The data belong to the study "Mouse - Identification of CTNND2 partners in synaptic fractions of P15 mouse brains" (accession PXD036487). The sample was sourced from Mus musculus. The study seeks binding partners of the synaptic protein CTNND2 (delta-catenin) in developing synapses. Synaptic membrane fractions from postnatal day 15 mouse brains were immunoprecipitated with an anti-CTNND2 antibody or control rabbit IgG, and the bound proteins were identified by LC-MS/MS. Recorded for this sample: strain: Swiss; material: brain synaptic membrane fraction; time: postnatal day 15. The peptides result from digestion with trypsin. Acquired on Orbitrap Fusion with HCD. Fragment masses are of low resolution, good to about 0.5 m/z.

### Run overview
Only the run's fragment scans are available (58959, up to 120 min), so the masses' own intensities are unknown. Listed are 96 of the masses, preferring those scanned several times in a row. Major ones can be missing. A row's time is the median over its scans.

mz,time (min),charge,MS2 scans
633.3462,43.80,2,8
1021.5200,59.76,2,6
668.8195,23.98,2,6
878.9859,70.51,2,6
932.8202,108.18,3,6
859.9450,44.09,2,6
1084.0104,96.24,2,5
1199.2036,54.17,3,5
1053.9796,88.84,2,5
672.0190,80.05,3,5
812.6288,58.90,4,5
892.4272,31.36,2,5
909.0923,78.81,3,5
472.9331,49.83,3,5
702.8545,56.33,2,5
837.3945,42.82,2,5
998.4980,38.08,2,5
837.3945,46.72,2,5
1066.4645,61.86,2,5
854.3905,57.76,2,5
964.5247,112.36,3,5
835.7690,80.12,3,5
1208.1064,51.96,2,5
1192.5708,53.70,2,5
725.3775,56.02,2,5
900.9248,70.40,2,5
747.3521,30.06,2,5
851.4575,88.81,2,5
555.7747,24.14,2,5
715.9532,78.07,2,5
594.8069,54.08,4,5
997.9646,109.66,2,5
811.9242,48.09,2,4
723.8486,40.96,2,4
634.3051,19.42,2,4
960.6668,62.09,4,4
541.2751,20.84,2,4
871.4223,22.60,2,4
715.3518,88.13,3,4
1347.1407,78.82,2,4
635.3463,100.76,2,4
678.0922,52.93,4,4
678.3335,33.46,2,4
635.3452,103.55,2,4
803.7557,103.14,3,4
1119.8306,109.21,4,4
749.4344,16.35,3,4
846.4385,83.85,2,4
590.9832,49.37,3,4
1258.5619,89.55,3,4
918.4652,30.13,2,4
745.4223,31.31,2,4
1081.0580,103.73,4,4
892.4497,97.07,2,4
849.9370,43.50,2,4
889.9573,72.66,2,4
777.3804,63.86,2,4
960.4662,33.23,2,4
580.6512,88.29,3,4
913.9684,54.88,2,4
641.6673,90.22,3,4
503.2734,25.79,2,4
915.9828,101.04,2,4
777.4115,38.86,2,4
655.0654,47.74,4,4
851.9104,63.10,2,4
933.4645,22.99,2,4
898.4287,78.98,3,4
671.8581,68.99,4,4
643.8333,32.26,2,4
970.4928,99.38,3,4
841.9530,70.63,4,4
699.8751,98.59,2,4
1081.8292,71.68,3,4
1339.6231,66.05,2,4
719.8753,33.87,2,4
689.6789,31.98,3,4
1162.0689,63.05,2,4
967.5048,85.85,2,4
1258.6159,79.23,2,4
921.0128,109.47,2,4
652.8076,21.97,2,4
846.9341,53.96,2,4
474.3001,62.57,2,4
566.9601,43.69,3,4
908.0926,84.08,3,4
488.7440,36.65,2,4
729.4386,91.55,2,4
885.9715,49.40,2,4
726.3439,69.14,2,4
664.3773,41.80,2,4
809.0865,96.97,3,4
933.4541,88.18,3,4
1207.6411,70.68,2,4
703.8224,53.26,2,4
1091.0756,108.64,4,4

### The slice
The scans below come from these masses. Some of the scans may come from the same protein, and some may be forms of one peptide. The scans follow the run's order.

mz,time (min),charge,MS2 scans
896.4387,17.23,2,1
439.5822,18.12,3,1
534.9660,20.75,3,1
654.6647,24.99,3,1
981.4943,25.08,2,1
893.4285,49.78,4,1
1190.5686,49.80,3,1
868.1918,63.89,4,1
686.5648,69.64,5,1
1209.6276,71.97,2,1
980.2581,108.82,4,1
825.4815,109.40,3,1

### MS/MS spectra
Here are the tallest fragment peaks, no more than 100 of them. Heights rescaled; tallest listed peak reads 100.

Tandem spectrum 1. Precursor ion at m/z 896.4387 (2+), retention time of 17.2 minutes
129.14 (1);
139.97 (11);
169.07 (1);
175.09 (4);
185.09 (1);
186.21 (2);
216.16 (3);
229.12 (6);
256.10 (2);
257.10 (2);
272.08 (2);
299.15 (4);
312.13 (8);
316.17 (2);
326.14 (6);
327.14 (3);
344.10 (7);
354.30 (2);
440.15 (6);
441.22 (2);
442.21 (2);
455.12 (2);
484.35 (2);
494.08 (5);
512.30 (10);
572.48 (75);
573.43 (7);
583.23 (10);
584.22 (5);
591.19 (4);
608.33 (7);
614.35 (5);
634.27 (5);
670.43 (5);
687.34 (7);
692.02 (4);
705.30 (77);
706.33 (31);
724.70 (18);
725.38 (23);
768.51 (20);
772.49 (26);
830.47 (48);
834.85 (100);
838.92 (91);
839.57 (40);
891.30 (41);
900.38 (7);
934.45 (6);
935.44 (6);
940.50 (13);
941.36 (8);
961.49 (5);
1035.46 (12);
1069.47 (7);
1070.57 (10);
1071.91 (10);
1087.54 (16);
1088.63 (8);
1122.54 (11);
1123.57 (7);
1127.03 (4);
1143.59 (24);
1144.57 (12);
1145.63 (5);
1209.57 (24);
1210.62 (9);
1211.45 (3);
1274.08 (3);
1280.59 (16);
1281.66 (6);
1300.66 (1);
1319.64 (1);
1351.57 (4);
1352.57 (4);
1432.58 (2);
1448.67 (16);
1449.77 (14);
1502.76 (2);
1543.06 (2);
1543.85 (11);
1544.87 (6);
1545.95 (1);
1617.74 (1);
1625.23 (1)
Marked peaks:
175.09,y1 +R
312.13,y2 +H
440.15,y3 +Q
608.33,y5 +PA
705.30,y6 +P
934.45,y8 +TQ
1035.46,y9 +T
1122.54,y10 +S
1209.57,y11 +S
1280.59,y12 +A
1351.57,y13 +A
1448.67,y14 +P
724.70,y14(2+)
768.51,y15(2+) +S
257.10,b4
344.10,b5 +S
512.30,b7 +PA
583.23,b8 +A
1087.54,b13
1352.57,b16 +PPA
1617.74,b18 +QH
591.19,y5-17
687.34,y6-18
326.14,b5-18
1069.47,b13-18
1070.57,b13-17
229.12,a4
316.17,a5
584.22,b8+i
706.33,y6+i
1088.63,b13+i
1123.57,y10+i
1210.62,y11+i
1449.77,y14+i
Possible identities: {"AGGASPAASSTTQPPAQHR": "99%"}

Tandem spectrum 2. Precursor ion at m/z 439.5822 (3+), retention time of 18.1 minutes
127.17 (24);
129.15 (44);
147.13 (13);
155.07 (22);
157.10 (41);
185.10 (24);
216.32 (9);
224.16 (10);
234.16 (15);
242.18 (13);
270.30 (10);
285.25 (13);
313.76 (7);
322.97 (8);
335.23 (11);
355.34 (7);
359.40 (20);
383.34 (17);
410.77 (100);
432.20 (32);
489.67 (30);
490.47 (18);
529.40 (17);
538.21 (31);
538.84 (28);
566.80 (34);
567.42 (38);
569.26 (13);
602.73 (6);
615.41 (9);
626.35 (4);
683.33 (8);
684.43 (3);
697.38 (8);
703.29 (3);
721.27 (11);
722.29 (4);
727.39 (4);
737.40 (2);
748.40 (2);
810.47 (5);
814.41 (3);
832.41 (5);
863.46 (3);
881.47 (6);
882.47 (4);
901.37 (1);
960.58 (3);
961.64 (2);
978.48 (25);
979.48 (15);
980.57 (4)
Marked peaks:
147.13,y1 +K
234.16,y2 +S
335.23,y3 +T
432.20,y4 +P
569.26,y5 +H
285.25,y5(2+)
697.38,y6 +K
810.47,y7 +L
881.47,y8 +A
978.48,y9 +P
489.67,y9(2+)
538.21,y10(2+) +P
359.40,y10(3+)
566.80,y11(2+) +G
615.41,y12(2+) +P
410.77,y12(3+)
185.10,b2 +SP
242.18,b3 +G
748.40,b8
129.15,y1-18
863.46,y8-18
960.58,y9-18
529.40,y10-18(2+)
224.16,b3-18
157.10,a2
961.64,y9-18+i
979.48,y9+i
Possible identities: {"SPGPPALKHPTSK": "99%"}

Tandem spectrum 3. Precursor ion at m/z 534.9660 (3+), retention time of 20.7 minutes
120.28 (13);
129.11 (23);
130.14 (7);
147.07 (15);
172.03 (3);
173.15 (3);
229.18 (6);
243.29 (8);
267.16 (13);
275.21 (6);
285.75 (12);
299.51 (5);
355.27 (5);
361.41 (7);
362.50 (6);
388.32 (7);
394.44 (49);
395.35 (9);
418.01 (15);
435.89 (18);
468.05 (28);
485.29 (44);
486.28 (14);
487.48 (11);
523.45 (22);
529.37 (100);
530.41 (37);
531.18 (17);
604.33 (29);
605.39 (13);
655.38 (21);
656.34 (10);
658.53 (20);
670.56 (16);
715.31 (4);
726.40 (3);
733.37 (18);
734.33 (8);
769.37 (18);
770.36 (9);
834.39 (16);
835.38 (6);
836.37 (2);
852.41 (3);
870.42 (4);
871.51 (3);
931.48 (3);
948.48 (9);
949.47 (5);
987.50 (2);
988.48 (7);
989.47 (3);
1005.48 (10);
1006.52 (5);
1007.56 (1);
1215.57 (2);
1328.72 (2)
Marked peaks:
147.07,y1 +K
275.21,y2 +K
388.32,y3 +L
604.33,y5 +SE
733.37,y6 +E
834.39,y7 +T
418.01,y7(2+)
948.48,y8 +N
1005.48,y9 +G
485.29,b4
243.29,b4(2+)
655.38,b6 +IG
769.37,b7 +N
870.42,b8 +T
435.89,b8(2+)
1215.57,b11 +ESE
1328.72,b12 +L
129.11,y1-18
715.31,y6-18
931.48,y8-17
987.50,y9-18
988.48,y9-17
658.53,y12-18(2+)
852.41,b8-18
529.37,parent-18(3+)
486.28,b4+i
605.39,y5+i
656.34,b6+i
734.33,y6+i
770.36,b7+i
835.38,y7+i
871.51,b8+i
949.47,y8+i
989.47,y9-17+i
1006.52,y9+i
Possible identities: {"IRSQIGNTESELKK": "99%"}

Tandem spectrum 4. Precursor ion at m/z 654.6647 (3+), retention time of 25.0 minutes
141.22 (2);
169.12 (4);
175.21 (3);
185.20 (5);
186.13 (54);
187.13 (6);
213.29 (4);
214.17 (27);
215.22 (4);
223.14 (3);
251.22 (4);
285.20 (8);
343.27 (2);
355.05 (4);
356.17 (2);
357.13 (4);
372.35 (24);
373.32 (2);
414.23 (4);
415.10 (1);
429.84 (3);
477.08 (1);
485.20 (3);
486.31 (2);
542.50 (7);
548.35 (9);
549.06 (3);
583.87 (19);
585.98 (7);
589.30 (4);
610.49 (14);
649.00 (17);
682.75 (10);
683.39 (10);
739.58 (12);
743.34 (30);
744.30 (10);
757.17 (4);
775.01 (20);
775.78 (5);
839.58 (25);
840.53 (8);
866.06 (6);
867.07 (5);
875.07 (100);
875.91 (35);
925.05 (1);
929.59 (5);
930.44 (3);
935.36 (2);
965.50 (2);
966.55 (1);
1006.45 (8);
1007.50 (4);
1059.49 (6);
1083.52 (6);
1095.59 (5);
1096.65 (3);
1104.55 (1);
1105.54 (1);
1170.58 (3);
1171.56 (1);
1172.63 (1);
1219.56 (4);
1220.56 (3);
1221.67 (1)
Marked peaks:
175.21,y1 +R
589.30,y7
743.34,y9 +PG
372.35,y9(2+)
429.84,y10(2+) +D
1083.52,y12 +PK
542.50,y12(2+)
1170.58,y13 +S
585.98,y13(2+)
682.75,y15(2+) +GH
739.58,y16(2+) +L
775.01,y17(2+) +A
839.58,y18(2+) +E
875.07,y19(2+) +A
583.87,y19(3+)
214.17,b2 +NV
285.20,b3 +A
414.23,b4 +E
485.20,b5 +A
1104.55,b11
1219.56,b12 +D
610.49,b12(2+)
343.27,y3-18
186.13,a2
649.00,parent-18(3+)
1171.56,y13+i
1220.56,b12+i
Possible identities: {"NVAEALGHSPKDPGGGGGSVR": "99%"}

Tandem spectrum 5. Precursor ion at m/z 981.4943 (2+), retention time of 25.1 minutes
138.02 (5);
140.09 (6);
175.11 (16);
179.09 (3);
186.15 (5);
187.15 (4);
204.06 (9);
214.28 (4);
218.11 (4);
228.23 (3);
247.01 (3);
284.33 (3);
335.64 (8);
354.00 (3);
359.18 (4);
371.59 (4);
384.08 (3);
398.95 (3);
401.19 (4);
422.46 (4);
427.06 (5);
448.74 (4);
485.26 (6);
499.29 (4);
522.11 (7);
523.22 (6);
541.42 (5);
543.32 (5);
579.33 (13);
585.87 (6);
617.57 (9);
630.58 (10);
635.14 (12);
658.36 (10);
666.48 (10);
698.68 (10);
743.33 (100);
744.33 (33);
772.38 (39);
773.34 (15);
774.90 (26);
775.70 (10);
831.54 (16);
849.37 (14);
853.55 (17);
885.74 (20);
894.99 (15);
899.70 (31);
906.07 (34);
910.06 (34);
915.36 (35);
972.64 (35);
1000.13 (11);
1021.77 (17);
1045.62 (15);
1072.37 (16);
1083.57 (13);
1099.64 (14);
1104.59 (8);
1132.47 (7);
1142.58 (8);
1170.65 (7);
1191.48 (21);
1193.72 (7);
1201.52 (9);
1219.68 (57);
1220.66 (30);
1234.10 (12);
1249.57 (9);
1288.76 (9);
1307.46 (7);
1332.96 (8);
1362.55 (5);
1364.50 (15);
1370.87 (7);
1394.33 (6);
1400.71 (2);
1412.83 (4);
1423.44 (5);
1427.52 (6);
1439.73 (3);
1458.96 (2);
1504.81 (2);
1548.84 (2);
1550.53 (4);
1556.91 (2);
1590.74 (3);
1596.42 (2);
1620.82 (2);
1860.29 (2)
Same neutral mass as scan 4, at another charge and at about the same time. The peaks in common include that scan's b11, b12, y1, y9, y12, y13, y13(2+) and y17(2+).
Marked peaks:
175.11,y1 +R
743.33,y9
1083.57,y12 +PKD
1170.65,y13 +S
585.87,y13(2+)
1364.50,y15 +GH
1548.84,y17 +AL
774.90,y17(2+)
485.26,b5
1104.59,b11
1219.68,b12 +D
401.19,y4-17
1201.52,b12-18
1412.83,b15-18
186.15,a2
972.64,parent-18(2+)
744.33,y9+i
1220.66,b12+i
Possible identities: {"NVAEALGHSPKDPGGGGGSVR": "99%"}

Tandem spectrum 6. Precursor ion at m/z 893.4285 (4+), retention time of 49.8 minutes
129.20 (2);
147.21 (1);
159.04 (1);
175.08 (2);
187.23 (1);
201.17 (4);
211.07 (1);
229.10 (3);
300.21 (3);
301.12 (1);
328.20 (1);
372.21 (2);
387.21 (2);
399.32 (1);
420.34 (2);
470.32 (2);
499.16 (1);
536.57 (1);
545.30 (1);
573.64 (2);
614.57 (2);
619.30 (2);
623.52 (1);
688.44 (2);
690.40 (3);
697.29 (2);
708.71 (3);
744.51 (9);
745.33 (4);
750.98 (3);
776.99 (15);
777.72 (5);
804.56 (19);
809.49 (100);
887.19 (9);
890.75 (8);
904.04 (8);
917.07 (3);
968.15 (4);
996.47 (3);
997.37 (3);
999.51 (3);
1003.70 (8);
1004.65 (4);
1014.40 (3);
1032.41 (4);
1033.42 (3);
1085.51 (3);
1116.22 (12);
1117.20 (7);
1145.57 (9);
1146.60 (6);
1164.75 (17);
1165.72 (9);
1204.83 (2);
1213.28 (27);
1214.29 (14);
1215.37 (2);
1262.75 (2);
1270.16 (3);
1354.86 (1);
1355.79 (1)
Marked peaks:
804.56,y16(2+)
904.04,y18(2+) +AQ
968.15,y19(2+) +Q
1003.70,y20(2+) +A
1116.22,y22(2+) +PQ
744.51,y22(3+)
1164.75,y23(2+) +P
776.99,y23(3+)
1213.28,y24(2+) +P
809.49,y24(3+)
229.10,b2 +DL
300.21,b3 +A
1032.41,b11
1145.57,b12 +L
887.19,b10-17
1014.40,b11-18
201.17,a2
1033.42,b11+i
1146.60,b12+i
Possible identities: {"DLASTGSQGSQLPPPQAQAQPSGTGGSVSGPDRYDR isolated at M+1": "90%"}

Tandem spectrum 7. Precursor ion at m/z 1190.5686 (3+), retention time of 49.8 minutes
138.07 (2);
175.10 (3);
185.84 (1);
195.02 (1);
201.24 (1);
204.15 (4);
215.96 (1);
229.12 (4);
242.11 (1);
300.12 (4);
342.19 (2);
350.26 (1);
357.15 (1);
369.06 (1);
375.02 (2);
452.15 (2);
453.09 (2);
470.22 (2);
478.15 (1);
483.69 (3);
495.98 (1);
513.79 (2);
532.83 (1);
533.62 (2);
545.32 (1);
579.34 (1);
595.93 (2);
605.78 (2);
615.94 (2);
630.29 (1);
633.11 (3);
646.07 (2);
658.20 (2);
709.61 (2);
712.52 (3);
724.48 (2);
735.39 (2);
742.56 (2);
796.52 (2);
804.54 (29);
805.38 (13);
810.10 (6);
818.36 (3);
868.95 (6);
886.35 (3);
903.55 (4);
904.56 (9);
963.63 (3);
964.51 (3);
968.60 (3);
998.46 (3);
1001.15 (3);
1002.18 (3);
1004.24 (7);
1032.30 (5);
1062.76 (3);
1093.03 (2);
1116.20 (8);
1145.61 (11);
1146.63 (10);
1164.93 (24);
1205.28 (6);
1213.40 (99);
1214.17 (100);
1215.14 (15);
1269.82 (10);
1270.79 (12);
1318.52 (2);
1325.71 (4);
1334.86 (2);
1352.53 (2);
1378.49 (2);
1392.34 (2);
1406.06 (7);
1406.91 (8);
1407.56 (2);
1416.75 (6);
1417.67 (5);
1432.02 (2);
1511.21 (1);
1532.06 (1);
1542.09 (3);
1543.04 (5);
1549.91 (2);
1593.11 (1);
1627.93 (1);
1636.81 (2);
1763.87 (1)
Marked peaks:
175.10,y1 +R
453.09,y3 +YD
724.48,y5 +DR
712.52,y14(2+)
804.54,y16(2+) +PS
1116.20,y22(2+)
1164.93,y23(2+) +P
1213.40,y24(2+) +P
1269.82,y25(2+) +L
1406.06,y28(2+) +GSQ
1542.09,y31(2+) +GSQ
229.12,b2 +DL
300.12,b3 +A
1032.30,b11
1145.61,b12 +L
1763.87,b18
886.35,b10-18
1146.63,b12+i
Possible identities: {"DLASTGSQGSQLPPPQAQAQPSGTGGSVSGPDRYDR": "99%"}

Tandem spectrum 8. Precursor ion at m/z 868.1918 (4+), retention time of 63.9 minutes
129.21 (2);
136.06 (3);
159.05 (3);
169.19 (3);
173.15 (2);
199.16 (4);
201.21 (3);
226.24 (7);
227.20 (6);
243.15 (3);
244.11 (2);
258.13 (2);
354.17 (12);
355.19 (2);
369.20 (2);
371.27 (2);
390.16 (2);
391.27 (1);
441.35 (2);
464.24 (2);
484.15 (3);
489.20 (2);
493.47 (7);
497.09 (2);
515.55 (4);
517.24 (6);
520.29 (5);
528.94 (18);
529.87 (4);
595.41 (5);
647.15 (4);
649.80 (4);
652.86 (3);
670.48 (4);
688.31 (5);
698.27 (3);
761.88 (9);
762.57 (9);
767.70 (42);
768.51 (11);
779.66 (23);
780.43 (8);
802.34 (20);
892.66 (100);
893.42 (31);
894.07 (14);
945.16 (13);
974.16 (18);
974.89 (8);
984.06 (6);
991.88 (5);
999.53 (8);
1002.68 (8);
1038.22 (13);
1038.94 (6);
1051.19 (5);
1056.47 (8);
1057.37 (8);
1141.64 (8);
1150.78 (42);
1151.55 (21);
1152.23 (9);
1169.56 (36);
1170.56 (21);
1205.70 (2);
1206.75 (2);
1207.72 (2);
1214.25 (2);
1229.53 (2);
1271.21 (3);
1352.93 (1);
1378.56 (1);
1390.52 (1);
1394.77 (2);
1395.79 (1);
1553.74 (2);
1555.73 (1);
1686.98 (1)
Marked peaks:
779.66,y16(2+)
1686.98,y17 +E
892.66,y18(2+) +P
595.41,y18(3+)
974.16,y19(2+) +Y
649.80,y19(3+)
1038.22,y20(2+) +Q
767.70,y22(3+) +PQ
984.06,y29(3+)
520.29,b4
688.31,b6 +PA
493.47,b9(2+) +PAE
1056.47,b10 +A
528.94,b10(2+)
1169.56,b11 +L
1394.77,b13 +PQ
761.88,b14(2+) +Q
1141.64,y22-18(2+) or a11
1150.78,y22(2+) or y11
136.06,Y immonium
1170.56,b11+i
1395.79,b13+i
Possible identities: {"SFREPAPAEALPQQYPEPAPAALCGPPPRAPSR isolated at M+1": "80%"}

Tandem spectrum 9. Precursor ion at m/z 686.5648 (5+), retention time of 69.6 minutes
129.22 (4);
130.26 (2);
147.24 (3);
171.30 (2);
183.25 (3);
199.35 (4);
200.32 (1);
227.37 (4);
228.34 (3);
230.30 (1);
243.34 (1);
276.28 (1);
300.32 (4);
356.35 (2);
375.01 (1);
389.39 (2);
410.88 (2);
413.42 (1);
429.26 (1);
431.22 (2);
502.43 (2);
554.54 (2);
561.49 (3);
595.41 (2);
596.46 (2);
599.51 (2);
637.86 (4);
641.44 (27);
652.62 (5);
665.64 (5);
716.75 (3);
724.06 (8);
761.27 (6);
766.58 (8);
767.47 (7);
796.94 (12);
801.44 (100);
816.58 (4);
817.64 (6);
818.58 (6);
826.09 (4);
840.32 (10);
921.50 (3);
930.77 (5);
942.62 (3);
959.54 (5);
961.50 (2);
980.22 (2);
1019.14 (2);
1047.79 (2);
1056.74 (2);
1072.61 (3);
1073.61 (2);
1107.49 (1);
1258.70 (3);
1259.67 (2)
Marked peaks:
147.24,y1 +K
921.50,y8
817.64,y13(2+)
942.62,y15(2+) +HL
959.54,b10-17
Possible identities: {"AGVPLRVEGPPDKEVHLILYHWTHSFSSQK isolated at M+1": "90%"}

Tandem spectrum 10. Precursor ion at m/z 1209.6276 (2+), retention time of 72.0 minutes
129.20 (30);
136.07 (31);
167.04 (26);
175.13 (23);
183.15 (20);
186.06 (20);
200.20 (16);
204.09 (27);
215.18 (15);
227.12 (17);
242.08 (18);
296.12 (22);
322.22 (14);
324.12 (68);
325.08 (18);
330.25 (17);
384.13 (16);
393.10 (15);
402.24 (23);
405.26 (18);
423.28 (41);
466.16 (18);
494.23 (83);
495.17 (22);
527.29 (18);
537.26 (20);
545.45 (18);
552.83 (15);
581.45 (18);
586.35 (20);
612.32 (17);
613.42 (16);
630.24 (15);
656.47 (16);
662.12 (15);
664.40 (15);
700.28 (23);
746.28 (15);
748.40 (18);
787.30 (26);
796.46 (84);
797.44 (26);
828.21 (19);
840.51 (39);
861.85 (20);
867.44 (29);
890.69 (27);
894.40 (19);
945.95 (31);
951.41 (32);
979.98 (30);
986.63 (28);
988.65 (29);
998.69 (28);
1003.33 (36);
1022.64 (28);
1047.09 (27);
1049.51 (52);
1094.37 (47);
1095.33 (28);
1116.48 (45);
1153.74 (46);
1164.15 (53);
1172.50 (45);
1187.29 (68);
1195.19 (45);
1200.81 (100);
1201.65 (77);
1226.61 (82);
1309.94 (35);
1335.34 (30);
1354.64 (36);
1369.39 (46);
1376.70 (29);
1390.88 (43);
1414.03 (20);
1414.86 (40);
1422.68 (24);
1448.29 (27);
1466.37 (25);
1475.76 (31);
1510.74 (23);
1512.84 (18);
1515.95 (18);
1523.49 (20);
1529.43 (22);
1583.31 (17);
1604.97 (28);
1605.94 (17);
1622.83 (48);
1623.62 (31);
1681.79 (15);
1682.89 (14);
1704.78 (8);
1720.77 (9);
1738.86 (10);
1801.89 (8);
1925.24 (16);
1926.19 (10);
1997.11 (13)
Marked peaks:
402.24,y4
612.32,y6 +PI
796.46,y8 +PS
1049.51,y11 +PGV
998.69,y21(2+)
324.12,b2 +HW
423.28,b3 +V
494.23,b4 +A
1369.39,b13
1523.49,b15 +PG
1622.83,b16 +V
129.20,y1-18
242.08,y2-18
384.13,y4-18
405.26,b3-18
630.24,b6-18
296.12,a2
466.16,a4
1200.81,parent-18(2+)
136.07,Y immonium
495.17,b4+i
797.44,y8+i
Possible identities: {"HWVAPGGPYSSETPGVPSPIAALK": "90%"}

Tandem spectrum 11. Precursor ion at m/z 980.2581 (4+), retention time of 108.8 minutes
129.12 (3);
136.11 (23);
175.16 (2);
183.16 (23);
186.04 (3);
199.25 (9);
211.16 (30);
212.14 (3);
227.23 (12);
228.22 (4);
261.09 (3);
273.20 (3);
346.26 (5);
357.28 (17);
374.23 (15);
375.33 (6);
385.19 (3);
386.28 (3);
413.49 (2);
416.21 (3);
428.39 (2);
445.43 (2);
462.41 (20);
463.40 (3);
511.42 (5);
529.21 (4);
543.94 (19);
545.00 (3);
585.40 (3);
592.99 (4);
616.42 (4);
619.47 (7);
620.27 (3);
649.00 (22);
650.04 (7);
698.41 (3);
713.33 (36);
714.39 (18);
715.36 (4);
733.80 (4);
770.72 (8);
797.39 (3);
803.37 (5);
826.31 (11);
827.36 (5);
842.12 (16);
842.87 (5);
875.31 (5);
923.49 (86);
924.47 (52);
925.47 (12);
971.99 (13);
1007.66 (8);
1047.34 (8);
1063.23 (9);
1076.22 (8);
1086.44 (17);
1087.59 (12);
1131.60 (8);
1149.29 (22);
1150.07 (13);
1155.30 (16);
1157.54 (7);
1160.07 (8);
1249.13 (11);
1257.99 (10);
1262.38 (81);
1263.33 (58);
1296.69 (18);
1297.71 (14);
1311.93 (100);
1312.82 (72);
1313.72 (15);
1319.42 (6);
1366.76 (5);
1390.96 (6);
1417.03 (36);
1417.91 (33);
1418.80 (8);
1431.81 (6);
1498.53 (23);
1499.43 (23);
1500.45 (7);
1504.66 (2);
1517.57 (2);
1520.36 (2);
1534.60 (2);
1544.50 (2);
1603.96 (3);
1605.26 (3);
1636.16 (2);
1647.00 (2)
Marked peaks:
175.16,y1 +R
616.42,y5
713.33,y6 +P
357.28,y6(2+)
826.31,y7 +L
923.49,y8 +P
462.41,y8(2+)
1086.44,y9 +Y
543.94,y9(2+)
1296.69,y11 +PL
649.00,y11(2+)
698.41,y12(2+) +V
227.23,b2 +IL
374.23,b3 +F
1155.30,b19(2+)
1262.38,b21(2+) +VD
1311.93,b22(2+) +V
1417.03,b24(2+) +PL
1498.53,b25(2+) +Y
199.25,a2
346.26,a3
842.12,b21(3+) or y22-18(3+)
136.11,Y immonium
714.39,y6+i
827.36,y7+i
924.47,y8+i
1087.59,y9+i
1297.71,y11+i
Possible identities: {"ILFEVFDENRLTRDDFLGQVDVPLYPLPTENPR": "99%"}

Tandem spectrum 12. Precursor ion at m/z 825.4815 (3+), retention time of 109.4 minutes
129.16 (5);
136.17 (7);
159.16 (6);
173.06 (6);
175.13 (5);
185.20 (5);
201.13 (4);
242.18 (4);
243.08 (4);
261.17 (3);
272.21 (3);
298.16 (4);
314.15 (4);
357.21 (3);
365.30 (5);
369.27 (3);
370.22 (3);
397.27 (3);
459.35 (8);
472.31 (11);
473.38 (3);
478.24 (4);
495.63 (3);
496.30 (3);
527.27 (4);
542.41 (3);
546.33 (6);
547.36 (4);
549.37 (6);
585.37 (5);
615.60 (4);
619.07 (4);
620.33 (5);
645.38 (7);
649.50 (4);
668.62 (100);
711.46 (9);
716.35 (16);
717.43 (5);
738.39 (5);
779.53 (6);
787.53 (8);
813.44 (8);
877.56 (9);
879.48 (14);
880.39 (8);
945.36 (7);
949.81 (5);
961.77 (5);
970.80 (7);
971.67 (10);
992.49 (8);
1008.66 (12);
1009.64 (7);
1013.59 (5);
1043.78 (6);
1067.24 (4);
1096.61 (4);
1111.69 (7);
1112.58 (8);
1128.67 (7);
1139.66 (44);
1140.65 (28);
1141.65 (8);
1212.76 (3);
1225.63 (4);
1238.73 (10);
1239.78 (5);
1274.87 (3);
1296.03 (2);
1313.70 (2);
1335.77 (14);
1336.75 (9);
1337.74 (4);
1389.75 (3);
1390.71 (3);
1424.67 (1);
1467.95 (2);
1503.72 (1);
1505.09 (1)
Marked peaks:
175.13,y1 +R
459.35,y5
546.33,y6 +S
645.38,y7 +V
716.35,y8 +A
787.53,y9 +A
971.67,y11 +LA
1238.73,y14 +PGL
1335.77,y15 +P
668.62,y15(2+)
711.46,b7
1008.66,b10 +PSL
1139.66,b11 +M
1390.71,b14 +PPG
272.21,y3-17
877.56,b9-18
129.16,a1
1111.69,a11
717.43,y8+i
1009.64,b10+i
1140.65,b11+i
1239.78,y14+i
1336.75,y15+i
Possible identities: {"RALLGSIPSLMPPGLLAAAVSGLGGR": "99%"}

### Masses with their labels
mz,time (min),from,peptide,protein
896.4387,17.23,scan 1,AGGASPAASSTTQPPAQHR,Irf2bp1
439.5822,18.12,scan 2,SPGPPALKHPTSK,Irf2bp1
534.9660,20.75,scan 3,IRSQIGNTESELKK,Gdap1
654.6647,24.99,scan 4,NVAEALGHSPKDPGGGGGSVR,Irf2bp1
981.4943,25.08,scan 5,NVAEALGHSPKDPGGGGGSVR,Irf2bp1
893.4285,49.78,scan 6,DLASTGSQGSQLPPPQAQAQPSGTGGSVSGPDRYDR isolated at M+1,Irf2bp1
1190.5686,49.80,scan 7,DLASTGSQGSQLPPPQAQAQPSGTGGSVSGPDRYDR,Irf2bp1
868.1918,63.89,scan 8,SFREPAPAEALPQQYPEPAPAALCGPPPRAPSR isolated at M+1 (uncertain),"Irf2bp1, if the peptide is right"
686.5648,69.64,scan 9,AGVPLRVEGPPDKEVHLILYHWTHSFSSQK isolated at M+1,Gdap1
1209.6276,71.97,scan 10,HWVAPGGPYSSETPGVPSPIAALK,Irf2bp1
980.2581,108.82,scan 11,ILFEVFDENRLTRDDFLGQVDVPLYPLPTENPR,Nedd4
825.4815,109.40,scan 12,RALLGSIPSLMPPGLLAAAVSGLGGR,Irf2bp1

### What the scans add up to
- Scans 1, 2, 4, 5, 6, 7, 10 and 12: 6 peptides of Interferon regulatory factor 2-binding protein 1 (Irf2bp1, Q8R3Y8). These scans cover residues 66-114, 152-177 and 404-467 of its 584 residues. Scan 8 may belong here too.
- Scans 3 and 9: 2 peptides of Ganglioside-induced differentiation-associated protein 1 (Gdap1, O88741). These scans cover residues 10-39 and 160-173 of its 358 residues.